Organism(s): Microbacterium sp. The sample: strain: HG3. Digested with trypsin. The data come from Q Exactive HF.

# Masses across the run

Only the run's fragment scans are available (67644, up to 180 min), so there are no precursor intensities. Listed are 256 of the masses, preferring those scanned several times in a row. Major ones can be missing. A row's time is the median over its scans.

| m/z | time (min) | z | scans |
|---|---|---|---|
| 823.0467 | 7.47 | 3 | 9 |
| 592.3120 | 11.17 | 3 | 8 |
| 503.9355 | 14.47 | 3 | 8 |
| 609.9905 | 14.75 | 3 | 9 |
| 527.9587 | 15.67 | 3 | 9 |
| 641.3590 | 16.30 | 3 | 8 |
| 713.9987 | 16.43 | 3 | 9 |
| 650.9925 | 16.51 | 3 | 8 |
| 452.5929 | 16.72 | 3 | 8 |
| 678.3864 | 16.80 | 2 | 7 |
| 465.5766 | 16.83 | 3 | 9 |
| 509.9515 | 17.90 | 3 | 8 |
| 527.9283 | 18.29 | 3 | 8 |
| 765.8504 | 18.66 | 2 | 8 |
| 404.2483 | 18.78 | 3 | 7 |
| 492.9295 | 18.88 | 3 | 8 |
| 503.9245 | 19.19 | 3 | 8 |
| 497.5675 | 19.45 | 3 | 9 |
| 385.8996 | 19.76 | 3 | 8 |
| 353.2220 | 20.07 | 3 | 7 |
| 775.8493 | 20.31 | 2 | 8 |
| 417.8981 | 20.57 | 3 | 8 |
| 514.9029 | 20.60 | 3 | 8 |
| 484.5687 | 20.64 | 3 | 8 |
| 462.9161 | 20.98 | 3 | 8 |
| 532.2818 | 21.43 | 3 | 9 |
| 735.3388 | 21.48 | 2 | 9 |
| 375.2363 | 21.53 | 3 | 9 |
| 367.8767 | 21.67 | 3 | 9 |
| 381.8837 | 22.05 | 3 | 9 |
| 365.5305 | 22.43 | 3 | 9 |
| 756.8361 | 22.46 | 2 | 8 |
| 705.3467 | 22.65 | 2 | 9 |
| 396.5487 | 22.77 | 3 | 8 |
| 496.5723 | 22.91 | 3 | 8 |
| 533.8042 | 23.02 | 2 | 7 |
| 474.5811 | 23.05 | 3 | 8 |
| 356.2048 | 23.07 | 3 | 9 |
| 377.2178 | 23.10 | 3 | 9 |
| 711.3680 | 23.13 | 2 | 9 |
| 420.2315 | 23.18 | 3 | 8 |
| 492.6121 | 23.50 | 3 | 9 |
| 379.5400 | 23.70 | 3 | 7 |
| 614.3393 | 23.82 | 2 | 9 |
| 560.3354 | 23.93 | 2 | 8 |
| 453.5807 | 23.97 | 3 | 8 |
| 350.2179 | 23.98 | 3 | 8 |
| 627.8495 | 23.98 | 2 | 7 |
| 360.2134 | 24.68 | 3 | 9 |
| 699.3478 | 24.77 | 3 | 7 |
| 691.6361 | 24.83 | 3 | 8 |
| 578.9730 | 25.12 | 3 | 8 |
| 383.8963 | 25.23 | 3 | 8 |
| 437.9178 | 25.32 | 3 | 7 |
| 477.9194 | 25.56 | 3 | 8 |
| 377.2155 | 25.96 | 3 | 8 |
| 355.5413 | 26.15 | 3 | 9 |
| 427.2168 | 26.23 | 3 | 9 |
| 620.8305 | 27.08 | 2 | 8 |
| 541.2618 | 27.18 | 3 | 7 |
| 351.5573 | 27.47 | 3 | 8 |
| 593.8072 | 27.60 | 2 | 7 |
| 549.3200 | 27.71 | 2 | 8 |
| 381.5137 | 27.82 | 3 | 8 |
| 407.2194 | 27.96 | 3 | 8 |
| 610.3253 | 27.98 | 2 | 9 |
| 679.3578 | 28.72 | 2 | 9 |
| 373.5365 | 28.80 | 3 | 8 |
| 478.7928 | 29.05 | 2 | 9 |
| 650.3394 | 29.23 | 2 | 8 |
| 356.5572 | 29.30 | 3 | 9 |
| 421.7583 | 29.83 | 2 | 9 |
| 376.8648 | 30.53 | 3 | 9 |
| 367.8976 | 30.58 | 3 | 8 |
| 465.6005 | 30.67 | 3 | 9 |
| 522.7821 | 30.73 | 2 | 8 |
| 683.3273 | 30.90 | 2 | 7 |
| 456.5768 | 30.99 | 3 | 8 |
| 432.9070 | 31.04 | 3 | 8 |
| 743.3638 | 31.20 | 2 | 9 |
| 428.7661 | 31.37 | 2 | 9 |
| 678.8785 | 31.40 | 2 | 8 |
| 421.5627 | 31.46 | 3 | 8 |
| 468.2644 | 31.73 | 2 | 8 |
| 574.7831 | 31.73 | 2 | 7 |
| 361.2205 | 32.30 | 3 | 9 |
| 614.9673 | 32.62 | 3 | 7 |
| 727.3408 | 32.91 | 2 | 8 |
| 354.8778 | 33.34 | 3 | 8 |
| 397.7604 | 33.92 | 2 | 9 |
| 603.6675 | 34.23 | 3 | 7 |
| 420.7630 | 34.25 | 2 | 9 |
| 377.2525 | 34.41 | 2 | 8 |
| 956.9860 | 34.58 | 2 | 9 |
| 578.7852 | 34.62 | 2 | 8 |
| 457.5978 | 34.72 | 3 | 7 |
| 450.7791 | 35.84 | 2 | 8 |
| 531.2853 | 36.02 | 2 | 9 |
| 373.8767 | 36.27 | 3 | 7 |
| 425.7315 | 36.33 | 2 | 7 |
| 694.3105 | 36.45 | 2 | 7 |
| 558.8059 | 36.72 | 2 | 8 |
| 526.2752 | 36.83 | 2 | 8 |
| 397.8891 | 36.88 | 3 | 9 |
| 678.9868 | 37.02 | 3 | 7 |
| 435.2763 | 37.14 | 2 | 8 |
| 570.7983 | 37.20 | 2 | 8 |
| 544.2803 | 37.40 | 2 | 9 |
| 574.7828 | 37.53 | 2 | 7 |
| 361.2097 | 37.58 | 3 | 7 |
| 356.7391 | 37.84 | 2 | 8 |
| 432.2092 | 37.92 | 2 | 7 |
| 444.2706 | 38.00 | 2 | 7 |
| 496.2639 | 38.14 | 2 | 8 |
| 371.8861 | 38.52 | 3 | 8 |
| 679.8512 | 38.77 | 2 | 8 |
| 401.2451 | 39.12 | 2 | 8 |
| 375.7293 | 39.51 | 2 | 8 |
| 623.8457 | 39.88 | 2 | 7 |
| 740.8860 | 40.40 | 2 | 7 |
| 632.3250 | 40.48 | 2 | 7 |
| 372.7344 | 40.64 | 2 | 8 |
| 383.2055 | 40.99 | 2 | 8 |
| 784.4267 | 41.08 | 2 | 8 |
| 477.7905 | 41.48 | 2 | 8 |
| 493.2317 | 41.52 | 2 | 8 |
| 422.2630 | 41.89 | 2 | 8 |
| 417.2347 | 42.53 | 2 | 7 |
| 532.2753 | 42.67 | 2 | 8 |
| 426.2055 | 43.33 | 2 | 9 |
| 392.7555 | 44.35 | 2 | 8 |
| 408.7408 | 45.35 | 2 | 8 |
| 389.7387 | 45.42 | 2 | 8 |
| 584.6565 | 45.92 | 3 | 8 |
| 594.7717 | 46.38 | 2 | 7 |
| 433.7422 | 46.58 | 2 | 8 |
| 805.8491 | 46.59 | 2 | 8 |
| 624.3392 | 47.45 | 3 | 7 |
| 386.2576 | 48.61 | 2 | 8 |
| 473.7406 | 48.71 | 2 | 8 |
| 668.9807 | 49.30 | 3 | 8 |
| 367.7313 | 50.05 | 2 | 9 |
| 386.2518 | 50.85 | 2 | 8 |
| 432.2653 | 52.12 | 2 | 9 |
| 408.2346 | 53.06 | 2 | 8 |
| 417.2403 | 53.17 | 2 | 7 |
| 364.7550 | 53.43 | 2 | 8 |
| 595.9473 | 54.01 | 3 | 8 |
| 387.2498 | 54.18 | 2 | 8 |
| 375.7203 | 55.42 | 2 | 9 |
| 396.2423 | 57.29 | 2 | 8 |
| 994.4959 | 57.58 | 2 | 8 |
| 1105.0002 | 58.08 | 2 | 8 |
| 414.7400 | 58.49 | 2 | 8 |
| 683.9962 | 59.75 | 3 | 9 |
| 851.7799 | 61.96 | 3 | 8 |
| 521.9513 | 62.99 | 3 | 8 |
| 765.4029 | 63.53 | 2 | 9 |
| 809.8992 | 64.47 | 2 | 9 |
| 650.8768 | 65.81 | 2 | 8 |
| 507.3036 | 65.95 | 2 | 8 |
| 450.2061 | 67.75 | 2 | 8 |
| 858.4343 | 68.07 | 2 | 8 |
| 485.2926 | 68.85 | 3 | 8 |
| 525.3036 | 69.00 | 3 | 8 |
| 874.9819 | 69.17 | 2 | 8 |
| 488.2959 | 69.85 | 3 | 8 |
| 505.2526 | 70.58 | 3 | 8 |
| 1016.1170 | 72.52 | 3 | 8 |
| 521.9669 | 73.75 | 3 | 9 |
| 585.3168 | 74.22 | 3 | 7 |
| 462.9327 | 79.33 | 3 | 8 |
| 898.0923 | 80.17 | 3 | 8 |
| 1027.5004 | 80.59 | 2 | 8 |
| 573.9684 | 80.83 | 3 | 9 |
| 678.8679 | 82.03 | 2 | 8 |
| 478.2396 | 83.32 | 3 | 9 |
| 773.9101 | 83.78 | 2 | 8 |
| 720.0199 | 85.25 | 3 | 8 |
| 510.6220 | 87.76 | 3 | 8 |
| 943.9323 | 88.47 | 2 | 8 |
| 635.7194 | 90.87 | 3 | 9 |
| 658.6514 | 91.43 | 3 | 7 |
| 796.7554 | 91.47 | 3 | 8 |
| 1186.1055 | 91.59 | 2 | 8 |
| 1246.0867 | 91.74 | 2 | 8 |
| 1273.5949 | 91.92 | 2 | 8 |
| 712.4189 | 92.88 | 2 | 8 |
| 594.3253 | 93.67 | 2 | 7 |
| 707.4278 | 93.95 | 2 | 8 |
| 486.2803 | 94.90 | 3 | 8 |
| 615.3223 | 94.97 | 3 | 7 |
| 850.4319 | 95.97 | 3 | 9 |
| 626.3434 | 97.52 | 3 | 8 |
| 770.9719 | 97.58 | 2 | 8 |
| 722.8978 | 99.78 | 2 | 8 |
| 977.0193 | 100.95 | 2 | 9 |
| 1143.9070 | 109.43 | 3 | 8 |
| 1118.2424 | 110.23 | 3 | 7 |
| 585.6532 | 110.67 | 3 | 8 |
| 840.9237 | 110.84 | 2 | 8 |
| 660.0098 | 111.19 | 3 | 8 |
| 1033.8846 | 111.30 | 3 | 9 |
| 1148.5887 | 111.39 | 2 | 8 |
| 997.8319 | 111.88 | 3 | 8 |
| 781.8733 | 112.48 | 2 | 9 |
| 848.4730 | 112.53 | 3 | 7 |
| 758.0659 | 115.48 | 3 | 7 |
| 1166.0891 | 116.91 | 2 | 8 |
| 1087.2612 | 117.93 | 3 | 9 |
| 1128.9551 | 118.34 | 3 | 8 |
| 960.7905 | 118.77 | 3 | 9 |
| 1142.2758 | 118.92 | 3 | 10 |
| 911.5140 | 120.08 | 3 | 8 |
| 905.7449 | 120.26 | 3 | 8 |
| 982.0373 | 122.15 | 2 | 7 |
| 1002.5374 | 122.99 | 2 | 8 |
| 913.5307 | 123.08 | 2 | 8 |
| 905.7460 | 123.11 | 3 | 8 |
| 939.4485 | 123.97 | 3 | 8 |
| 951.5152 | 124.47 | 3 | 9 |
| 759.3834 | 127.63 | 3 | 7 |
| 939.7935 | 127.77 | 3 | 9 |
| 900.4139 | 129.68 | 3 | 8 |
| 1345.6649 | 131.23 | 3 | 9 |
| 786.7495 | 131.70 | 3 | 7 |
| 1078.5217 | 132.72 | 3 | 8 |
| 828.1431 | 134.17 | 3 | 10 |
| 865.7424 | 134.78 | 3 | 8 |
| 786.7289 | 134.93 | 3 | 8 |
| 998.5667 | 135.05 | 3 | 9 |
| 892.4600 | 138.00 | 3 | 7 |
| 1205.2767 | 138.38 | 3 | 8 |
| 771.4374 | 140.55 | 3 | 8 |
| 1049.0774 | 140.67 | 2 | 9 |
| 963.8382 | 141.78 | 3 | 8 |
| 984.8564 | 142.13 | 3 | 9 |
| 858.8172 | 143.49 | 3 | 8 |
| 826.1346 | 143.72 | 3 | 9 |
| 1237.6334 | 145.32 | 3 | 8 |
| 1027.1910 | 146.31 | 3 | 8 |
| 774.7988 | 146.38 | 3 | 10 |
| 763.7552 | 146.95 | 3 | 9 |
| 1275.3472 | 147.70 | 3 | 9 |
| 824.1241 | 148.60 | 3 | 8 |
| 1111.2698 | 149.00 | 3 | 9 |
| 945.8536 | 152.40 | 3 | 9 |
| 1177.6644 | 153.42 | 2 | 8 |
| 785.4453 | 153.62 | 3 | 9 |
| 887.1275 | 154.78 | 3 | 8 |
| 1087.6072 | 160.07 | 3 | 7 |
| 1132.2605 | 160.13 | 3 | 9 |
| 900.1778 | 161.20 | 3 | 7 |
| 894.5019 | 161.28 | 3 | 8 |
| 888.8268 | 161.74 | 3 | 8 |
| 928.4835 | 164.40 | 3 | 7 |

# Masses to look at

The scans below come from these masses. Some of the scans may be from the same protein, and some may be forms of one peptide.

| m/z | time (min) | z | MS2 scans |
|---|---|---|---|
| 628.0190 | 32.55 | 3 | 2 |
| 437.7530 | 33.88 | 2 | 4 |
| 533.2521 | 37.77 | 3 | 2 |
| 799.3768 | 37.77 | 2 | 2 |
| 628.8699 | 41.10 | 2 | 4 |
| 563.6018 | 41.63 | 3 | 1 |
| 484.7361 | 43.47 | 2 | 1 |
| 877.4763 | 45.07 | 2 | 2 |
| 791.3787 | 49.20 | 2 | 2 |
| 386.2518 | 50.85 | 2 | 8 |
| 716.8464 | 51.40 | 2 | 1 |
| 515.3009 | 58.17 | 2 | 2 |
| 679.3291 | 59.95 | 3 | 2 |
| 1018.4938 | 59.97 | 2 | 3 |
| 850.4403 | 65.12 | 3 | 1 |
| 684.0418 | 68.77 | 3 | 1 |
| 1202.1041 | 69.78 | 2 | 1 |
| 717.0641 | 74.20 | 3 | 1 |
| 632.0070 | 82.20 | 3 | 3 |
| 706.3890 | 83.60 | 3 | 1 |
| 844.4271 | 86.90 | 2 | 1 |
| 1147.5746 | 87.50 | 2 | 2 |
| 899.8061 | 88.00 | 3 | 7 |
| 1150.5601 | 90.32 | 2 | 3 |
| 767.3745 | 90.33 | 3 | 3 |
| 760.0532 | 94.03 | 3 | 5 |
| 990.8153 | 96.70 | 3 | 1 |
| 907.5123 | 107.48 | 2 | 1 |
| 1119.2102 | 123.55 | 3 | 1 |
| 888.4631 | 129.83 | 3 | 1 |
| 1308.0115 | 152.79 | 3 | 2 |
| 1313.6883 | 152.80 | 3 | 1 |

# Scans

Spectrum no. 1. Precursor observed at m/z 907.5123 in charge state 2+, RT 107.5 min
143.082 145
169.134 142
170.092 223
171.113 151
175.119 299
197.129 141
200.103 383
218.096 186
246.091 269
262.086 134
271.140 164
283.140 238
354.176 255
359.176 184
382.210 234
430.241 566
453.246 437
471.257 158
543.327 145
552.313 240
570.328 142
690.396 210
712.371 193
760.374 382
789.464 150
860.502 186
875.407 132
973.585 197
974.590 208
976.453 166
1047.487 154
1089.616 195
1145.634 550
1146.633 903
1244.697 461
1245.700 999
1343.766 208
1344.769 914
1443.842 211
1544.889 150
Explained peaks: [(175.119, "y1+ +R"), (430.241, "y4+ +PAS"), (543.327, "y5+ +L"), (690.396, "y6+ +F"), (789.464, "y7+ +V"), (860.502, "y8+ +A"), (973.585, "y9+ +L"), (1145.634, "y11+ +GD"), (1244.697, "y12+ +V"), (1343.766, "y13+ +V"), (143.082, "b2+ +AA"), (200.103, "b3+ +G"), (271.140, "b4+ +A"), (471.257, "b6+ +TV"), (570.328, "b7+ +V"), (354.176, "b5-H2O+"), (453.246, "b6-H2O+"), (552.313, "b7-H2O+"), (171.113, "int. AV"), (974.590, "y9+ M+1")]
Candidates:
  AAGATVVVGDLAVFLPASR [very high]
Likely also present: NMITGAAQM[Oxidation]DGAILVVAATDGPMAQTR, charge 3, m/z 907.11; its peaks: b2+ 246.091, b3+ 359.176, y7+ 760.374, y8+ 875.407, y9+ 976.453, y10+ 1047.487

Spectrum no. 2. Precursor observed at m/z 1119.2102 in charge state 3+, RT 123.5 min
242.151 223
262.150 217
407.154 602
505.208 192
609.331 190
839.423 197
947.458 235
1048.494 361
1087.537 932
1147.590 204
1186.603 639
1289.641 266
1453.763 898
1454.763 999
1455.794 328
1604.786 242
Explained peaks: [(262.150, "y2+ +SR"), (609.331, "y5+ +AYL"), (839.423, "y7+ +TE"), (1087.537, "y9+ +TF"), (1186.603, "y10+ +V"), (1453.763, "y13+ +PGL"), (407.154, "b3+ +YDQ"), (242.151, "int. QI"), (1454.763, "y13+ M+1")]
Candidates:
  YDQIFVPEYNLGAM[Oxidation]ENPGLVTFTEAYLSR at M+2 [moderate]

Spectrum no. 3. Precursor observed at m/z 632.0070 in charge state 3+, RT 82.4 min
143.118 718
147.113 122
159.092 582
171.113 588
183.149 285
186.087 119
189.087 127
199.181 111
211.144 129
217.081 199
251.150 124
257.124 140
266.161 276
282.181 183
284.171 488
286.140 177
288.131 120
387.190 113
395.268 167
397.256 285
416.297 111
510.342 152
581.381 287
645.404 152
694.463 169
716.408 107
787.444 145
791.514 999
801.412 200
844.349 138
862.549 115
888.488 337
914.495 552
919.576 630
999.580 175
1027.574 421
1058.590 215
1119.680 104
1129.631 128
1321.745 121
Explained peaks: [(147.113, "y1+ +K"), (284.171, "y2+ +H"), (397.256, "y3+ +I"), (510.342, "y4+ +I"), (581.381, "y5+ +A"), (694.463, "y6+ +L"), (791.514, "y7+ +P"), (862.549, "y8+ +A"), (919.576, "y9+ +G"), (1119.680, "y11+ +SL"), (1321.745, "y13+ +SD"), (171.113, "b2+ +VA"), (286.140, "b3+ +D"), (387.190, "b4+ +T"), (266.161, "y2-H2O+"), (844.349, "b8-H2O+"), (143.118, "a2+"), (183.149, "int. PL-CO"), (189.087, "int. DT-CO"), (211.144, "int. PL"), (217.081, "int. DT"), (251.150, "int. IH"), (282.181, "int. APL"), (395.268, "int. PLAI"), (645.404, "int. PLAIIH"), (159.092, "Imm-W")]
Candidates:
  VADTWSDSLGAPLAIIHK [very high]

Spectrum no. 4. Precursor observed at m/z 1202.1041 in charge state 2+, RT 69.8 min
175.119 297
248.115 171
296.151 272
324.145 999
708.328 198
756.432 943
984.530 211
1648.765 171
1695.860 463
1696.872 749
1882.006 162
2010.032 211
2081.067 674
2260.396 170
Explained peaks: [(175.119, "y1+ +R"), (756.432, "y8+"), (984.530, "y10+ +EV"), (1695.860, "y16+"), (324.145, "b2+ +HW"), (708.328, "b7+"), (296.151, "a2+"), (1696.872, "y16+ M+1")]
Candidates:
  HWAGANAPSNWQVEVPGGTLGVR [low]

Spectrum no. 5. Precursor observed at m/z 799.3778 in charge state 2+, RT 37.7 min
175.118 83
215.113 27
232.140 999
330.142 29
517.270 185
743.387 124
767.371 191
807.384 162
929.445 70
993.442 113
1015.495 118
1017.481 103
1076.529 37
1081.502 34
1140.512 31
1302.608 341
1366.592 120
Explained peaks: [(175.118, "y1+ +R"), (232.140, "y2+ +G"), (517.270, "y5+ +GLD"), (1366.592, "b12+"), (215.113, "y2-NH3+"), (330.142, "y3-NH3+"), (1015.495, "y9-NH3+"), (1017.481, "b9-CH4SO+"), (1302.608, "b12-CH4SO+"), (767.371, "parent-CH4SO++")]
Candidates:
  APM[Oxidation]SYPFRDGLDGR [low]

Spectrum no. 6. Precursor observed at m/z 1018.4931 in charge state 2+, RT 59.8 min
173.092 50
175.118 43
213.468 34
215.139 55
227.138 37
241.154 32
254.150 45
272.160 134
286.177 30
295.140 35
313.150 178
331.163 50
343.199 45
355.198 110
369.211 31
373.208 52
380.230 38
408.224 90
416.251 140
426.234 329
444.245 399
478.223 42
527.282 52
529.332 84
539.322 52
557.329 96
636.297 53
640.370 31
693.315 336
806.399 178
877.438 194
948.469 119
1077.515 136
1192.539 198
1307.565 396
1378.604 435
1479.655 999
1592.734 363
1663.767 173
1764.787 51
Explained peaks: [(175.118, "y1+ +R"), (478.223, "y4+ +SSE"), (636.297, "y6+ +GT"), (693.315, "y7+ +G"), (806.399, "y8+ +L"), (877.438, "y9+ +A"), (948.469, "y10+ +A"), (1077.515, "y11+ +E"), (1192.539, "y12+ +D"), (1307.565, "y13+ +D"), (1378.604, "y14+ +A"), (1479.655, "y15+ +T"), (1592.734, "y16+ +I"), (1663.767, "y17+ +A"), (272.160, "b3+ +TGI"), (373.208, "b4+ +T"), (444.245, "b5+ +A"), (557.329, "b6+ +I"), (254.150, "b3-H2O+"), (355.198, "b4-H2O+"), (426.234, "b5-H2O+"), (539.322, "b6-H2O+"), (640.370, "b7-H2O+"), (416.251, "a5+"), (529.332, "a6+"), (173.092, "int. TA"), (215.139, "int. IT"), (286.177, "int. ITA"), (343.199, "int. GITA")]
Candidates:
  TGITAITADDEAALGGTSSER [very high]

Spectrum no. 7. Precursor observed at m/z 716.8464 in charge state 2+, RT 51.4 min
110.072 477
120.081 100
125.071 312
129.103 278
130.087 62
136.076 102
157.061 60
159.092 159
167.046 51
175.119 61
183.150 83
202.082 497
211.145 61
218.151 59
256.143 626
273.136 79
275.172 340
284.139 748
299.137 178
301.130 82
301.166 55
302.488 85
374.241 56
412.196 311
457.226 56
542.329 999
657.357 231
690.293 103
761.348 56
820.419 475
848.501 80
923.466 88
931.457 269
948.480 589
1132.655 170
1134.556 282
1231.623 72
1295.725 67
Explained peaks: [(218.151, "y2+ +AK"), (275.172, "y3+ +G"), (374.241, "y4+ +V"), (542.329, "y6+ +PA"), (657.357, "y7+ +D"), (820.419, "y8+ +Y"), (948.480, "y9+ +Q"), (1134.556, "y10+ +W"), (1231.623, "y11+ +P"), (202.082, "b2+ +SN"), (299.137, "b3+ +P"), (129.103, "y1-H2O+"), (130.087, "y1-NH3+"), (931.457, "y9-NH3+"), (256.143, "int. PW-CO"), (284.139, "int. PW"), (412.196, "int. PWQ"), (690.293, "int. PWQYD"), (136.076, "Imm-Y"), (159.092, "Imm-W")]
Candidates:
  SNPWQYDPAVGAK [very high]

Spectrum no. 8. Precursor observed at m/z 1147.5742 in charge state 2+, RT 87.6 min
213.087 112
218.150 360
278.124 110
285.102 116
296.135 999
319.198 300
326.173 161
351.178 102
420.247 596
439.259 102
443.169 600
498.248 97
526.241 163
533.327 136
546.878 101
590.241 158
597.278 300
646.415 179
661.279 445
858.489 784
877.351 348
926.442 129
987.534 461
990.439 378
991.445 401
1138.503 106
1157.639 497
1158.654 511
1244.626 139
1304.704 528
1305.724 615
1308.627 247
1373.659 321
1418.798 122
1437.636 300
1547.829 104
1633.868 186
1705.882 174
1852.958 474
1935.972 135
Explained peaks: [(218.150, "y2+ +AK"), (319.198, "y3+ +T"), (420.247, "y4+ +T"), (533.327, "y5+ +I"), (646.415, "y6+ +L"), (858.489, "y8+ +PD"), (987.534, "y9+ +E"), (1157.639, "y11+ +GI"), (1304.704, "y12+ +F"), (1633.868, "y15+ +SEI"), (296.135, "b3+ +TGH"), (443.169, "b4+ +M[Oxidation]"), (590.241, "b5+ +F"), (661.279, "b6+ +A"), (877.351, "b8+ +SE"), (990.439, "b9+ +I"), (278.124, "b3-H2O+"), (526.241, "b5-CH4SO+"), (597.278, "b6-CH4SO+"), (926.442, "b9-CH4SO+"), (213.087, "int. PD"), (285.102, "int. HM[Oxidation]"), (326.173, "int. PDL"), (991.445, "b9+ M+1")]
Candidates:
  TGHM[Oxidation]FASEIFGIEPDLITTAK [very high]

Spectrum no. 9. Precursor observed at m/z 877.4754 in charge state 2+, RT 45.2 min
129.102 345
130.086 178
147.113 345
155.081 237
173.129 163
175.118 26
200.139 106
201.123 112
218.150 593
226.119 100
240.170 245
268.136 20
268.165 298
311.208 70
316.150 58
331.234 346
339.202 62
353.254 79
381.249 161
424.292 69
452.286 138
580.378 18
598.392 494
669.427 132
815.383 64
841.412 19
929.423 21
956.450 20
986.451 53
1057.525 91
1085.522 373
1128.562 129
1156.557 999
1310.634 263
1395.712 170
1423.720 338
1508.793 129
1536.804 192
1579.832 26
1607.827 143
Explained peaks: [(147.113, "y1+ +K"), (218.150, "y2+ +A"), (331.234, "y3+ +I"), (598.392, "y6+ +PGI"), (669.427, "y7+ +A"), (201.123, "b2+ +TV"), (316.150, "b3+ +D"), (815.383, "b7+"), (929.423, "b8+ +N"), (986.451, "b9+ +G"), (1085.522, "b10+ +V"), (1156.557, "b11+ +A"), (1310.634, "b13+ +PG"), (1423.720, "b14+ +I"), (1536.804, "b15+ +I"), (1607.827, "b16+ +A"), (129.102, "y1-H2O+"), (130.086, "y1-NH3+"), (200.139, "y2-H2O+"), (173.129, "a2+"), (1057.525, "a10+"), (1128.562, "a11+"), (1395.712, "a14+"), (1579.832, "a16+"), (155.081, "int. PG"), (226.119, "int. APG"), (268.165, "int. VAP"), (339.202, "int. APGI"), (381.249, "int. PGII"), (452.286, "int. PGIIA")]
Candidates:
  TVDLDRDNGVAPGIIAK [very high]

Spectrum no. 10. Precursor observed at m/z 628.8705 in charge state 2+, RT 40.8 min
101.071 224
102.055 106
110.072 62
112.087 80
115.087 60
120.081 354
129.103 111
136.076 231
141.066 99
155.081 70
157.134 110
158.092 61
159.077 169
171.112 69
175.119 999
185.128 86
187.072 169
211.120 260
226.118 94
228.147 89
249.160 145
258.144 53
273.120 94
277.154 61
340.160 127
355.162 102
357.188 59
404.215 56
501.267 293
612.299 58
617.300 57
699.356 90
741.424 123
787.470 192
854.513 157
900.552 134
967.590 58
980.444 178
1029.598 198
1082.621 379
Explained peaks: [(175.119, "y1+ +R"), (787.470, "y7+"), (900.552, "y8+ +I"), (1029.598, "y9+ +E"), (228.147, "b2+ +AR"), (357.188, "b3+ +E"), (741.424, "b7+"), (854.513, "b8+ +L"), (967.590, "b9+ +I"), (1082.621, "b10+ +D"), (158.092, "y1-NH3+"), (273.120, "y2-NH3+"), (211.120, "b2-NH3+"), (340.160, "b3-NH3+"), (141.066, "int. GT-H2O"), (159.077, "int. GT"), (171.112, "int. IG"), (102.055, "Imm-E"), (112.087, "Imm-R-NH3")]
Candidates:
  AREIGTILIDR [very high]

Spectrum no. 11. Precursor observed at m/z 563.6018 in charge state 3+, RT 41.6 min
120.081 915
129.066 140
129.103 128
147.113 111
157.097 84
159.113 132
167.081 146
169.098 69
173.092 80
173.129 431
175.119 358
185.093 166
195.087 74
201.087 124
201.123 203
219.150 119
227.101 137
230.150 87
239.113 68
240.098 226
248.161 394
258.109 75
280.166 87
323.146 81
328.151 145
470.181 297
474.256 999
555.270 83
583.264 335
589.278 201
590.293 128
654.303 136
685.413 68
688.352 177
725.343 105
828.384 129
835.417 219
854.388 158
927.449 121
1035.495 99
Explained peaks: [(147.113, "y1+ +K"), (248.161, "y2+ +T"), (474.256, "y4+ +PE"), (589.278, "y5+ +D"), (688.352, "y6+ +V"), (835.417, "y7+ +F"), (1035.495, "y9+ +AE"), (195.087, "b2+ +GH"), (323.146, "b4+ +GA"), (470.181, "b5+ +M[Oxidation]"), (583.264, "b6+ +I"), (654.303, "b7+ +A"), (725.343, "b8+ +A"), (854.388, "b9+ +E"), (129.103, "y1-H2O+"), (230.150, "y2-H2O+"), (555.270, "a6+"), (129.066, "int. GA"), (173.092, "int. AE-CO"), (201.087, "int. AE"), (227.101, "int. PE"), (328.151, "int. PET"), (120.081, "Imm-F")]
Candidates:
  GHGAM[Oxidation]IAAEFVDPETK [very high]

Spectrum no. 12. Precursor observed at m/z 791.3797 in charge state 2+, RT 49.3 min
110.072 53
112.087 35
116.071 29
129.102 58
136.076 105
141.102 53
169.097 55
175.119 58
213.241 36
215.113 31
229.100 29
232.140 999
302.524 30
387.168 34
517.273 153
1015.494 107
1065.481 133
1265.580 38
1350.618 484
Explained peaks: [(175.119, "y1+ +R"), (232.140, "y2+ +G"), (517.273, "y5+ +GLD"), (169.097, "b2+ +AP"), (387.168, "b4+ +MS"), (1065.481, "b9+"), (1350.618, "b12+ +GLD"), (215.113, "y2-NH3+"), (1015.494, "y9-NH3+"), (1265.580, "y11-NH3+"), (141.102, "a2+"), (229.100, "int. PM"), (112.087, "Imm-R-NH3"), (136.076, "Imm-Y")]
Candidates:
  APMSYPFRDGLDGR [high]

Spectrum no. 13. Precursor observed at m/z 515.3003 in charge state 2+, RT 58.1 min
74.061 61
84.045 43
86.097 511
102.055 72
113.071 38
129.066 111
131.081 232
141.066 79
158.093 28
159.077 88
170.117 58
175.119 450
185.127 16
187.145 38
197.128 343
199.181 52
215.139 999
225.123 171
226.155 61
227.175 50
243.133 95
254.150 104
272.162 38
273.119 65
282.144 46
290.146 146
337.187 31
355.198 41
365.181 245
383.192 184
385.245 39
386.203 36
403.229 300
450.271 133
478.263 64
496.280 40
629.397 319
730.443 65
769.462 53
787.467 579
Explained peaks: [(175.119, "y1+ +R"), (290.146, "y2+ +D"), (403.229, "y3+ +I"), (629.397, "y5+ +IL"), (730.443, "y6+ +T"), (787.467, "y7+ +G"), (243.133, "b2+ +EI"), (158.093, "y1-NH3+"), (273.119, "y2-NH3+"), (386.203, "y3-NH3+"), (769.462, "y7-H2O+"), (225.123, "b2-H2O+"), (282.144, "b3-H2O+"), (383.192, "b4-H2O+"), (496.280, "b5-H2O+"), (102.055, "a1+"), (215.139, "a2+"), (272.162, "a3+"), (131.081, "int. GT-CO"), (141.066, "int. GT-H2O"), (159.077, "int. GT"), (199.181, "int. IL-CO"), (227.175, "int. IL"), (385.245, "int. IGTI"), (74.061, "Imm-T"), (84.045, "Imm-E-H2O"), (86.097, "Imm-L/I")]
Candidates:
  EIGTILIDR [very high]

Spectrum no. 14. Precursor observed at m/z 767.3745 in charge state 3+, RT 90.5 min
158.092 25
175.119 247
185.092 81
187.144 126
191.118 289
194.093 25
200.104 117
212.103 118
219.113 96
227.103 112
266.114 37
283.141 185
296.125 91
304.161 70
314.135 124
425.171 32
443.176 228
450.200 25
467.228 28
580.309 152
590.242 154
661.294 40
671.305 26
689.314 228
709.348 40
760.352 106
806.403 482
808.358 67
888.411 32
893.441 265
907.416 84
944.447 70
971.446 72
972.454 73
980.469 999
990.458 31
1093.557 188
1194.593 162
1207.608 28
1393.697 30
Explained peaks: [(175.119, "y1+ +R"), (304.161, "y2+ +E"), (467.228, "y3+ +Y"), (580.309, "y4+ +L"), (709.348, "y5+ +E"), (806.403, "y6+ +P"), (893.441, "y7+ +S"), (980.469, "y8+ +S"), (1093.557, "y9+ +I"), (1194.593, "y10+ +T"), (1393.697, "y12+ +AQ"), (219.113, "b2+ +FA"), (661.294, "b6+"), (808.358, "b7+ +F"), (907.416, "b8+ +V"), (158.092, "y1-NH3+"), (450.200, "y3-NH3+"), (191.118, "a2+"), (185.092, "int. PS"), (200.104, "int. AQ"), (227.103, "int. PE"), (296.125, "int. PSE-H2O"), (314.135, "int. PSE"), (443.176, "int. PSEE"), (590.242, "int. PSEEF"), (689.314, "int. PSEEFV")]
Candidates:
  FAPSEEFVAQTISSPELYER [very high]

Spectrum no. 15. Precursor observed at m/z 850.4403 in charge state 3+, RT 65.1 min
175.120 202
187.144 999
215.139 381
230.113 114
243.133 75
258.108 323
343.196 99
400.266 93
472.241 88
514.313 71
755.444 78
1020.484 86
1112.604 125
Explained peaks: [(175.120, "y1+ +R"), (400.266, "y3+ +PK"), (514.313, "y4+ +N"), (755.444, "y6+ +QI"), (1112.604, "y9+ +IED"), (215.139, "b2+ +TI"), (343.196, "b3+ +Q"), (472.241, "b4+ +E"), (187.144, "a2+"), (230.113, "int. AGT"), (243.133, "int. EL"), (258.108, "int. QE")]
Candidates:
  TIQELEDAGLAGTHIEDQINPKR at M+1 [high]

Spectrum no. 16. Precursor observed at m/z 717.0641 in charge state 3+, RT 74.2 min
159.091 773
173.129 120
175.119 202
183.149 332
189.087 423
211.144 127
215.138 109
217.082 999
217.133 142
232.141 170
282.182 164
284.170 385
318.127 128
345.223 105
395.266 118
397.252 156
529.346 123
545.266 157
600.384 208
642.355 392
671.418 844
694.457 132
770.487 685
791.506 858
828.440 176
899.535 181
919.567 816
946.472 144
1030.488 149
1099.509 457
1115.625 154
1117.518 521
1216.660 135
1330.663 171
Relative to scan 3, this peptide measures about 255.17 Da heavier. The peaks in common include scan 3's y2+, y3+, y6+, y7+ and y9+. Moved by the same mass: scan 3's b4+ to 642.355 (b6+ here).
Explained peaks: [(284.170, "y2+ +HK"), (397.252, "y3+ +I"), (694.457, "y6+ +LAI"), (791.506, "y7+ +P"), (919.567, "y9+ +GA"), (642.355, "b6+"), (828.440, "b7+ +W"), (1030.488, "b9+ +SD"), (1117.518, "b10+ +S"), (1099.509, "b10-H2O+"), (183.149, "int. PL-CO"), (211.144, "int. PL"), (282.182, "int. APL"), (159.091, "Imm-W")]
Candidates:
  VRVADTWSDSLGAPLAIIHK [high]
Likely also present: SETDTEVAAALLGR, charge 2, m/z 716.87; its peaks: y1+ 175.119, b2+ 217.082, y2+ 232.141, b3+ 318.127, y3+ 345.223, y5+ 529.346, y7+ 671.418, y8+ 770.487

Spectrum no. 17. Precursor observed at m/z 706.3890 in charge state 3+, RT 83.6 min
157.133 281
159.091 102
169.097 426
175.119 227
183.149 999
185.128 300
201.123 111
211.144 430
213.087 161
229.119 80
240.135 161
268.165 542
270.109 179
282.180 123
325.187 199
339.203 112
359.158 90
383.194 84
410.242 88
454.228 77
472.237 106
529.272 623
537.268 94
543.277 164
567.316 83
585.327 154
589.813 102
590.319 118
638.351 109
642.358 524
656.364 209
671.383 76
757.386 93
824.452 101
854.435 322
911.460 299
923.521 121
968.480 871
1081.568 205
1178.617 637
Explained peaks: [(175.119, "y1+ +R"), (529.272, "y4+ +PQE"), (642.358, "y5+ +L"), (185.128, "b2+ +AL"), (585.327, "b6+"), (656.364, "b7+ +A"), (567.316, "b6-H2O+"), (638.351, "b7-H2O+"), (157.133, "a2+"), (268.165, "int. AVP"), (325.187, "int. PLGG"), (339.203, "int. LPQ"), (359.158, "int. DTAA")]
Candidates:
  ALLDTAAVAVPLGGPELPQER [high]

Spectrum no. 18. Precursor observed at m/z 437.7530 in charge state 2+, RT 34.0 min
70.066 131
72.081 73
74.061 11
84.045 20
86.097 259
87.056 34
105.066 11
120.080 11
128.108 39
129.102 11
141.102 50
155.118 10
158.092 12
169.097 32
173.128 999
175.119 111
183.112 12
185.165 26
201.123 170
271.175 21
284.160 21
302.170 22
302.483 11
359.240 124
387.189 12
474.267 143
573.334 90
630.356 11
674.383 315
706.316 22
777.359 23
Explained peaks: [(175.119, "y1+ +R"), (359.240, "y3+ +AI"), (474.267, "y4+ +D"), (573.334, "y5+ +V"), (674.383, "y6+ +T"), (201.123, "b2+ +SI"), (302.170, "b3+ +T"), (158.092, "y1-NH3+"), (271.175, "y2-NH3+"), (183.112, "b2-H2O+"), (284.160, "b3-H2O+"), (173.128, "a2+"), (387.189, "int. TVDA"), (72.081, "Imm-V"), (74.061, "Imm-T"), (86.097, "Imm-L/I")]
Candidates:
  SITVDAIR [very high]

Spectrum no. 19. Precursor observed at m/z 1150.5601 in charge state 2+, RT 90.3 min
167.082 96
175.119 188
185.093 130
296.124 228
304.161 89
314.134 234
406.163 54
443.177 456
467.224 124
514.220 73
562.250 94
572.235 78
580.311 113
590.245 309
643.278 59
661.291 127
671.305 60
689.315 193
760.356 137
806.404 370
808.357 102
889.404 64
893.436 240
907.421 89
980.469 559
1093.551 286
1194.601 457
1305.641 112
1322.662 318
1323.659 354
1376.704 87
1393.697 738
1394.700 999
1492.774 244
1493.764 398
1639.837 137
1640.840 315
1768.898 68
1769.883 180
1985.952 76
The same neutral mass as scan 14, at another charge and at about the same time. The peaks in common include scan 14's y3+, y4+, y6+, y7+, y8+, y9+, y10+ and y12+.
Explained peaks: [(175.119, "y1+ +R"), (304.161, "y2+ +E"), (467.224, "y3+ +Y"), (580.311, "y4+ +L"), (806.404, "y6+ +PE"), (893.436, "y7+ +S"), (980.469, "y8+ +S"), (1093.551, "y9+ +I"), (1194.601, "y10+ +T"), (1322.662, "y11+ +Q"), (1393.697, "y12+ +A"), (1492.774, "y13+ +V"), (1639.837, "y14+ +F"), (661.291, "b6+"), (808.357, "b7+ +F"), (907.421, "b8+ +V"), (1305.641, "y11-NH3+"), (643.278, "b6-H2O+"), (889.404, "b8-H2O+"), (167.082, "int. PS-H2O"), (185.093, "int. PS"), (296.124, "int. PSE-H2O"), (314.134, "int. PSE"), (406.163, "int. EEF"), (443.177, "int. PSEE"), (590.245, "int. PSEEF"), (689.315, "int. PSEEFV"), (1323.659, "y11+ M+1"), (1394.700, "y12+ M+1")]
Candidates:
  FAPSEEFVAQTISSPELYER [very high]

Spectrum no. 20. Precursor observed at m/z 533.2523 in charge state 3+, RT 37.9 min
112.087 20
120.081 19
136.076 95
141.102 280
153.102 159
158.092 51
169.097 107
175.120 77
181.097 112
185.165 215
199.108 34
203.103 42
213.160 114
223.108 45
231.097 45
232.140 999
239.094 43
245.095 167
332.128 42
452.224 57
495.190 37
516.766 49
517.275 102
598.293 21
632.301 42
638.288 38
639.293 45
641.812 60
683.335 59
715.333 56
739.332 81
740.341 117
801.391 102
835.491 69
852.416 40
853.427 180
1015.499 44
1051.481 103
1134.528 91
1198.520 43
Relative to scan 12, this peptide measures about 15.99 Da heavier. The peaks in common include that scan's b2+, y1+, y2+ and y5+.
Explained peaks: [(175.120, "y1+ +R"), (232.140, "y2+ +G"), (517.275, "y5+ +GLD"), (632.301, "y6+ +D"), (516.766, "y9++ +PFR"), (598.293, "y10++ +Y"), (641.812, "y11++ +S"), (715.333, "y12++ +M[Oxidation]"), (169.097, "b2+ +AP"), (158.092, "y1-NH3+"), (1015.499, "y9-NH3+"), (683.335, "y12-CH4SO++"), (141.102, "a2+"), (245.095, "int. PM[Oxidation]"), (332.128, "int. PM[Oxidation]S"), (495.190, "int. PM[Oxidation]SY"), (112.087, "Imm-R-NH3"), (120.081, "Imm-F"), (136.076, "Imm-Y")]
Candidates:
  APM[Oxidation]SYPFRDGLDGR [very high]

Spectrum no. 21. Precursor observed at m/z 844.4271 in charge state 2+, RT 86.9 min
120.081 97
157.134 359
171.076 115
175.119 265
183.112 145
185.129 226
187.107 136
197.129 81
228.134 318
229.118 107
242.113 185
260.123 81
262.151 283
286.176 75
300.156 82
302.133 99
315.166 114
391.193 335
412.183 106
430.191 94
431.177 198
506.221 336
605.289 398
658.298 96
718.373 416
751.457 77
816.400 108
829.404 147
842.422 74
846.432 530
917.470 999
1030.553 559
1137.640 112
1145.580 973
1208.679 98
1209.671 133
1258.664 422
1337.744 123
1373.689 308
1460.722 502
Explained peaks: [(175.119, "y1+ +R"), (262.151, "y2+ +S"), (391.193, "y3+ +E"), (506.221, "y4+ +D"), (605.289, "y5+ +V"), (718.373, "y6+ +I"), (846.432, "y7+ +Q"), (917.470, "y8+ +A"), (1030.553, "y9+ +L"), (1145.580, "y10+ +D"), (1258.664, "y11+ +L"), (1373.689, "y12+ +D"), (1460.722, "y13+ +S"), (228.134, "b3+ +GAV"), (315.166, "b4+ +S"), (430.191, "b5+ +D"), (658.298, "b7+ +LD"), (842.422, "b9+ +LA"), (829.404, "y7-NH3+"), (412.183, "b5-H2O+"), (157.134, "int. LA-CO"), (185.129, "int. LA"), (187.107, "int. VS"), (229.118, "int. DL"), (300.156, "int. DLA"), (302.133, "int. VSD"), (431.177, "int. SDLD")]
Candidates:
  GAVSDLDLAQIVDESR [very high]

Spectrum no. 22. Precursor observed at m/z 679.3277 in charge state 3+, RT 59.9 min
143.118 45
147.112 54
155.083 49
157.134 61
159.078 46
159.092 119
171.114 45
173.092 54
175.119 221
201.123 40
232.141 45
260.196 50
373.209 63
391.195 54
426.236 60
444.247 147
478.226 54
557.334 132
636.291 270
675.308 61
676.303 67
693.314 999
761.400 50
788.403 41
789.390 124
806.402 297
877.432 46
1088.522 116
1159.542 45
Same neutral mass as scan 6, at another charge and at about the same time. Recurring here: that scan's b5+, b6+, y1+, y4+, y6+, y7+, y8+ and y9+.
Explained peaks: [(175.119, "y1+ +R"), (391.195, "y3+ +SE"), (478.226, "y4+ +S"), (636.291, "y6+ +GT"), (693.314, "y7+ +G"), (806.402, "y8+ +L"), (877.432, "y9+ +A"), (159.078, "b2+ +TG"), (373.209, "b4+ +IT"), (444.247, "b5+ +A"), (557.334, "b6+ +I"), (1088.522, "b11+"), (1159.542, "b12+ +A"), (675.308, "y7-H2O+"), (676.303, "y7-NH3+"), (788.403, "y8-H2O+"), (426.236, "b5-H2O+"), (143.118, "int. GI-CO"), (155.083, "int. TA-H2O"), (171.114, "int. GI"), (173.092, "int. TA")]
Candidates:
  TGITAITADDEAALGGTSSER [high]

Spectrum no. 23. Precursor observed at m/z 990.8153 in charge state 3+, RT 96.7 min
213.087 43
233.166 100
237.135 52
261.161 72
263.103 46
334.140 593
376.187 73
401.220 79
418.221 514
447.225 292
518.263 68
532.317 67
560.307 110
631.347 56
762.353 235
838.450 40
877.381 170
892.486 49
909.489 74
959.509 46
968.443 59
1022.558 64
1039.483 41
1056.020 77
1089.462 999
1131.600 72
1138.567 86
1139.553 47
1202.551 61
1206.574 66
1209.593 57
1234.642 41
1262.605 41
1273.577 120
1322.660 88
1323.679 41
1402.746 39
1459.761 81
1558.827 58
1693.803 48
Explained peaks: [(418.221, "y3+ +GWR"), (762.353, "y7+"), (877.381, "y8+ +D"), (1089.462, "y10+ +PD"), (1202.551, "y11+ +I"), (1273.577, "y12+ +A"), (1056.020, "y20++"), (1262.605, "y24++"), (334.140, "b3+ +ADF"), (447.225, "b4+ +I"), (560.307, "b5+ +L"), (631.347, "b6+ +A"), (1139.553, "b22-H2O++"), (532.317, "a5+"), (213.087, "int. DP"), (233.166, "int. FI-CO"), (261.161, "int. FI"), (263.103, "int. DF"), (376.187, "int. DFI")]
Candidates:
  ADFILANDPDADRLAVAIPDDSAADGWR [high]
Likely also present: HVVDDKVVPIVGGVVGSALTAWDVANAKR, charge 3, m/z 991.55; its peaks: b2+ 237.135, b8+ 892.486, y8+ 959.509, y10+ 1131.600, y13+ 1402.746, y14+ 1459.761, y15+ 1558.827

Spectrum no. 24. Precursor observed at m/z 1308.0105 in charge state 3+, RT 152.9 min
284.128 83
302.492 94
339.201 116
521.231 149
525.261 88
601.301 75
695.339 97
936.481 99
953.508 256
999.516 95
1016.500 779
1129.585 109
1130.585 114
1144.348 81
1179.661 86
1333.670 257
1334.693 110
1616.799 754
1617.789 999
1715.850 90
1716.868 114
Explained peaks: [(521.231, "y3+ +WC[Carbamidomethyl]R"), (1016.500, "y8+"), (1129.585, "y9+ +L"), (1333.670, "y11+ +GF"), (1616.799, "y14+ +PAD"), (1715.850, "y15+ +V"), (953.508, "b10+"), (1179.661, "b12+ +II"), (695.339, "b7-NH3+"), (936.481, "b10-NH3+"), (339.201, "int. PIQ"), (601.301, "int. PADGFL"), (1130.585, "y9+ M+1"), (1617.789, "y14+ M+1"), (1716.868, "y15+ M+1")]
Candidates:
  QIGADNLAAVIIEPIQGEGGFIVPADGFLPAIVDWC[Carbamidomethyl]R [low]

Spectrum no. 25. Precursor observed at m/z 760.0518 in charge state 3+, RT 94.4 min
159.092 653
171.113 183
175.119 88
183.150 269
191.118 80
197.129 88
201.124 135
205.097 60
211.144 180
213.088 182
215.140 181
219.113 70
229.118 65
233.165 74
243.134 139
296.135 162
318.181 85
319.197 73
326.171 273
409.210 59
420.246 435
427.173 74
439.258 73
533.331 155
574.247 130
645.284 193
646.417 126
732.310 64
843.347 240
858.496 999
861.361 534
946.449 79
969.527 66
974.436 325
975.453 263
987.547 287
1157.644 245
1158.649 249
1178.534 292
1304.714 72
Against scan 8, the neutral mass is about 16.00 Da lighter. The peaks in common include that scan's y3+, y4+, y5+, y6+, y8+, y9+, y11+ and y12+. Shifted by that mass: scan 8's b4+ to 427.173, b5+ to 574.247, b6+ to 645.284, b8+ to 861.361, b9+ to 974.436.
Explained peaks: [(319.197, "y3+ +TAK"), (420.246, "y4+ +T"), (533.331, "y5+ +I"), (646.417, "y6+ +L"), (858.496, "y8+ +PD"), (987.547, "y9+ +E"), (1157.644, "y11+ +GI"), (1304.714, "y12+ +F"), (296.135, "b3+ +TGH"), (427.173, "b4+ +M"), (574.247, "b5+ +F"), (645.284, "b6+ +A"), (732.310, "b7+ +S"), (861.361, "b8+ +E"), (974.436, "b9+ +I"), (1178.534, "b11+ +FG"), (201.124, "y2-NH3+"), (969.527, "y9-H2O+"), (843.347, "b8-H2O+"), (946.449, "a9+"), (171.113, "int. GI"), (191.118, "int. FA-CO"), (197.129, "int. IT-H2O"), (205.097, "int. FG"), (213.088, "int. PD"), (215.140, "int. IT"), (219.113, "int. FA"), (229.118, "int. DL"), (243.134, "int. EI"), (318.181, "int. IFG"), (326.171, "int. PDL"), (439.258, "int. PDLI"), (1158.649, "y11+ M+1")]
Candidates:
  TGHMFASEIFGIEPDLITTAK [very high]

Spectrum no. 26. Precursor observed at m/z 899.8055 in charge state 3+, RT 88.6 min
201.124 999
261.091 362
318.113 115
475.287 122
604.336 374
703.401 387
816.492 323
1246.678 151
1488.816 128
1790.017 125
Explained peaks: [(475.287, "y4+"), (604.336, "y5+ +E"), (703.401, "y6+ +V"), (816.492, "y7+ +L"), (1246.678, "y11+"), (1488.816, "y13+ +NK"), (1790.017, "y16+ +STI"), (201.124, "b2+ +SI"), (261.091, "int. ME"), (318.113, "int. MEG")]
Candidates:
  SIMEGVQYSTINKDTTLLVEQSIK [high]

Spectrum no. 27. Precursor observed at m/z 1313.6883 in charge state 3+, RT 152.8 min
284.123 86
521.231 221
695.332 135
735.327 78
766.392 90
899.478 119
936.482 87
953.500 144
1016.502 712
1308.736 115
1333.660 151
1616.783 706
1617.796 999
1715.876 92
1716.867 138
Explained peaks: [(521.231, "y3+ +WC[Carbamidomethyl]R"), (735.327, "y5+ +VD"), (1016.502, "y8+ +PAI"), (1333.660, "y11+ +GFL"), (1616.783, "y14+ +PAD"), (1715.876, "y15+ +V"), (284.123, "int. PAD"), (1617.796, "y14+ M+1"), (1716.867, "y15+ M+1")]
Candidates:
  QIGAENLAAVIIEPIQGEGGFIVPADGFLPAIVDWC[Carbamidomethyl]R at M+3 [low]

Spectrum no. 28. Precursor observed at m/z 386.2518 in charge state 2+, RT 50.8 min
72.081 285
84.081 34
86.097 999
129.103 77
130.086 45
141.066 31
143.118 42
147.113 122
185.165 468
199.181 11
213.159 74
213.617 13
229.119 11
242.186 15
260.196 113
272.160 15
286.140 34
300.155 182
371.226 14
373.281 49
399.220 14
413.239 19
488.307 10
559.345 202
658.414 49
Explained peaks: [(147.113, "y1+ +K"), (260.196, "y2+ +L"), (373.281, "y3+ +L"), (488.307, "y4+ +D"), (559.345, "y5+ +A"), (658.414, "y6+ +V"), (213.159, "b2+ +LV"), (399.220, "b4+ +AD"), (129.103, "y1-H2O+"), (130.086, "y1-NH3+"), (242.186, "y2-H2O+"), (185.165, "a2+"), (371.226, "a4+"), (229.119, "int. DL"), (286.140, "int. VAD"), (300.155, "int. ADL"), (413.239, "int. ADLL"), (72.081, "Imm-V"), (84.081, "Imm-K-NH3"), (86.097, "Imm-L/I")]
Candidates:
  LVADLLK [very high]

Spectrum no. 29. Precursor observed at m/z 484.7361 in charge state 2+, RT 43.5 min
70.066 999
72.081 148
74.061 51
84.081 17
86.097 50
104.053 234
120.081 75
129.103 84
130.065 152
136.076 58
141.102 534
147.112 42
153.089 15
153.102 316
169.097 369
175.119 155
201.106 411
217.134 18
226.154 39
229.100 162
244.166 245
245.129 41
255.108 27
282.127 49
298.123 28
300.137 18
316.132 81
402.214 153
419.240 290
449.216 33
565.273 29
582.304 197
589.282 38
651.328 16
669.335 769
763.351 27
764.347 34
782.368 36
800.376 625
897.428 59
Explained peaks: [(175.119, "y1+ +R"), (419.240, "y3+ +PF"), (582.304, "y4+ +Y"), (669.335, "y5+ +S"), (800.376, "y6+ +M"), (897.428, "y7+ +P"), (449.216, "y7++"), (169.097, "b2+ +AP"), (300.137, "b3+ +M"), (402.214, "y3-NH3+"), (565.273, "y4-NH3+"), (651.328, "y5-H2O+"), (782.368, "y6-H2O+"), (282.127, "b3-H2O+"), (141.102, "a2+"), (201.106, "int. PM-CO"), (217.134, "int. PF-CO"), (229.100, "int. PM"), (245.129, "int. PF"), (298.123, "int. PMS-H2O"), (316.132, "int. PMS"), (70.066, "Imm-P"), (104.053, "Imm-M"), (120.081, "Imm-F"), (136.076, "Imm-Y")]
Candidates:
  APMSYPFR [very high]

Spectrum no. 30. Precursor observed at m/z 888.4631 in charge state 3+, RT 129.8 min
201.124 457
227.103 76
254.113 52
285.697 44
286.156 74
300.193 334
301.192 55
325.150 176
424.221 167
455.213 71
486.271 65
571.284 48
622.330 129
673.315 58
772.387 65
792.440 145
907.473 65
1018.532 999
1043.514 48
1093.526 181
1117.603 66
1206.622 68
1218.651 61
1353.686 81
Explained peaks: [(622.330, "y5+"), (792.440, "y7+ +GL"), (1018.532, "y9+ +PE"), (1117.603, "y10+ +V"), (1218.651, "y11+ +T"), (201.124, "b2+ +SI"), (300.193, "b3+ +V"), (486.271, "b4+ +W"), (227.103, "int. PE"), (286.156, "int. VW"), (455.213, "int. PELD")]
Candidates:
  SIVWPELDAFVSTTVPEGLGNIYR [high]

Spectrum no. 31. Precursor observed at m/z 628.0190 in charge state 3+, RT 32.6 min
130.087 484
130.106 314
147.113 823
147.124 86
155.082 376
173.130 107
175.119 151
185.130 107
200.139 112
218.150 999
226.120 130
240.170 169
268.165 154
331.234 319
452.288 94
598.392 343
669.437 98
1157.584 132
Relative to scan 9, this peptide measures about 128.10 Da heavier. Shared peaks include that scan's y1+, y2+, y3+ and y6+.
Explained peaks: [(147.113, "y1+ +K"), (218.150, "y2+ +A"), (331.234, "y3+ +I"), (598.392, "y6+ +PGI"), (130.087, "y1-NH3+"), (200.139, "y2-H2O+"), (155.082, "int. PG"), (185.130, "int. IA"), (226.120, "int. APG"), (268.165, "int. VAP"), (452.288, "int. PGIIA")]
Candidates:
  KTVDLDRDNGVAPGIIAK [high]

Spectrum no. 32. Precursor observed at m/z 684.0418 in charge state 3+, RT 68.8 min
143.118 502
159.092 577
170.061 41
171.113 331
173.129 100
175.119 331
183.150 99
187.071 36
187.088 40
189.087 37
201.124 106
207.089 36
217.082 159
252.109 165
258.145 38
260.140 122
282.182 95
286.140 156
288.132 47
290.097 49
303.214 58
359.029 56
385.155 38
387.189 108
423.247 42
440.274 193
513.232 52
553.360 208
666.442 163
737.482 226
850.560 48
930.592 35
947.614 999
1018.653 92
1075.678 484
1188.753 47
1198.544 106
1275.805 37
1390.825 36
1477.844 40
Against scan 3, the neutral mass is about 156.10 Da heavier. Recurring here: that scan's b2+, b3+ and b4+. Moved by the same mass: that scan's y1+ to 303.214 (y2+ here), y2+ to 440.274 (y3+ here), y3+ to 553.360 (y4+ here), y4+ to 666.442 (y5+ here), y5+ to 737.482 (y6+ here).
Explained peaks: [(175.119, "y1+ +R"), (303.214, "y2+ +K"), (440.274, "y3+ +H"), (553.360, "y4+ +I"), (666.442, "y5+ +I"), (737.482, "y6+ +A"), (850.560, "y7+ +L"), (947.614, "y8+ +P"), (1018.653, "y9+ +A"), (1075.678, "y10+ +G"), (1188.753, "y11+ +L"), (1275.805, "y12+ +S"), (1390.825, "y13+ +D"), (1477.844, "y14+ +S"), (171.113, "b2+ +VA"), (286.140, "b3+ +D"), (387.189, "b4+ +T"), (423.247, "y3-NH3+"), (930.592, "y8-NH3+"), (143.118, "a2+"), (258.145, "a3+"), (173.129, "int. SL-CO"), (187.071, "int. AD"), (189.087, "int. DT-CO"), (201.124, "int. SL"), (217.082, "int. DT"), (282.182, "int. APL"), (290.097, "int. SDS"), (159.092, "Imm-W")]
Candidates:
  VADTWSDSLGAPLAIIHKR [very high]

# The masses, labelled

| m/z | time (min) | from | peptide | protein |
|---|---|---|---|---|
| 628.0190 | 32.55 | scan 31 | KTVDLDRDNGVAPGIIAK | Ribose-phosphate diphosphokinase (A0ACD4B9B2) |
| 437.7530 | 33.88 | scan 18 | SITVDAIR | - |
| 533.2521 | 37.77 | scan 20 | APM[Oxidation]SYPFRDGLDGR | gabT |
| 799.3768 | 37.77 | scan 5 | APM[Oxidation]SYPFRDGLDGR (uncertain) | gabT, if the peptide is right |
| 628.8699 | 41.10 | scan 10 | AREIGTILIDR | gabT |
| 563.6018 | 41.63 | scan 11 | GHGAM[Oxidation]IAAEFVDPETK | gabT |
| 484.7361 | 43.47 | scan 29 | APMSYPFR | gabT |
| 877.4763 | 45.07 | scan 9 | TVDLDRDNGVAPGIIAK | Ribose-phosphate diphosphokinase (A0ACD4B9B2) |
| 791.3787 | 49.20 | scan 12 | APMSYPFRDGLDGR | gabT |
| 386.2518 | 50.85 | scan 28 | LVADLLK | Ribose-phosphate diphosphokinase (A0ACD4B9B2) |
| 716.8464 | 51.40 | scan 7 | SNPWQYDPAVGAK | - |
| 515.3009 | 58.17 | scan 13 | EIGTILIDR | gabT |
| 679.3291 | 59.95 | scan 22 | TGITAITADDEAALGGTSSER | - |
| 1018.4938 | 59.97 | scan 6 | TGITAITADDEAALGGTSSER | - |
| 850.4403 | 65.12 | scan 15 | TIQELEDAGLAGTHIEDQINPKR at M+1 | - |
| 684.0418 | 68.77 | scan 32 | VADTWSDSLGAPLAIIHKR | Ribose-phosphate diphosphokinase (A0ACD4B9B2) |
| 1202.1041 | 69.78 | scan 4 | HWAGANAPSNWQVEVPGGTLGVR (uncertain) | - |
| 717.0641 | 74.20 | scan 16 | VRVADTWSDSLGAPLAIIHK | Ribose-phosphate diphosphokinase (A0ACD4B9B2) |
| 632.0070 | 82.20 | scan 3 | VADTWSDSLGAPLAIIHK | Ribose-phosphate diphosphokinase (A0ACD4B9B2) |
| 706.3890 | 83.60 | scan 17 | ALLDTAAVAVPLGGPELPQER | gabT |
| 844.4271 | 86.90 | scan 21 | GAVSDLDLAQIVDESR | - |
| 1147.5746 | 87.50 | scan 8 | TGHM[Oxidation]FASEIFGIEPDLITTAK | gabT |
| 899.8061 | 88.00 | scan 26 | SIMEGVQYSTINKDTTLLVEQSIK | - |
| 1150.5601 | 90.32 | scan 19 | FAPSEEFVAQTISSPELYER | - |
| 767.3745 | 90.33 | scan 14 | FAPSEEFVAQTISSPELYER | - |
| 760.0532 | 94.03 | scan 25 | TGHMFASEIFGIEPDLITTAK | gabT |
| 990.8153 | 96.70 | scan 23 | ADFILANDPDADRLAVAIPDDSAADGWR | - |
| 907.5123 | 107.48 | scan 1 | AAGATVVVGDLAVFLPASR | - |
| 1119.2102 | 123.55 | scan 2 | YDQIFVPEYNLGAM[Oxidation]ENPGLVTFTEAYLSR at M+2 (uncertain) | - |
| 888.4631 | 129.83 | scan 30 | SIVWPELDAFVSTTVPEGLGNIYR | - |
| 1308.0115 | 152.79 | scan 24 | QIGADNLAAVIIEPIQGEGGFIVPADGFLPAIVDWC[Carbamidomethyl]R (uncertain) | gabT, if the peptide is right |
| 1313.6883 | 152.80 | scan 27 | QIGAENLAAVIIEPIQGEGGFIVPADGFLPAIVDWC[Carbamidomethyl]R at M+3 (uncertain) | a variant or close relative of gabT, if the peptide is right |

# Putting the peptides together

- Scans 3, 9, 16, 28, 31 and 32: 6 peptides of Ribose-phosphate diphosphokinase (NMQ05_06000, A0ACD4B9B2, Microbacterium maritypicum). These scans cover residues 6-23, 135-141 and 201-221 of its 344 residues.
- Scans 8, 10, 11, 12, 13, 17, 20, 25 and 29: 7 peptides of 4-aminobutyrate--2-oxoglutarate transaminase (gabT, A0ACD4B3L7, Microbacterium maritypicum). These scans cover residues 2-22, 198-211, 278-298, 354-364 and 380-395 of its 454 residues. Scans 5, 24 and 27 may belong here too.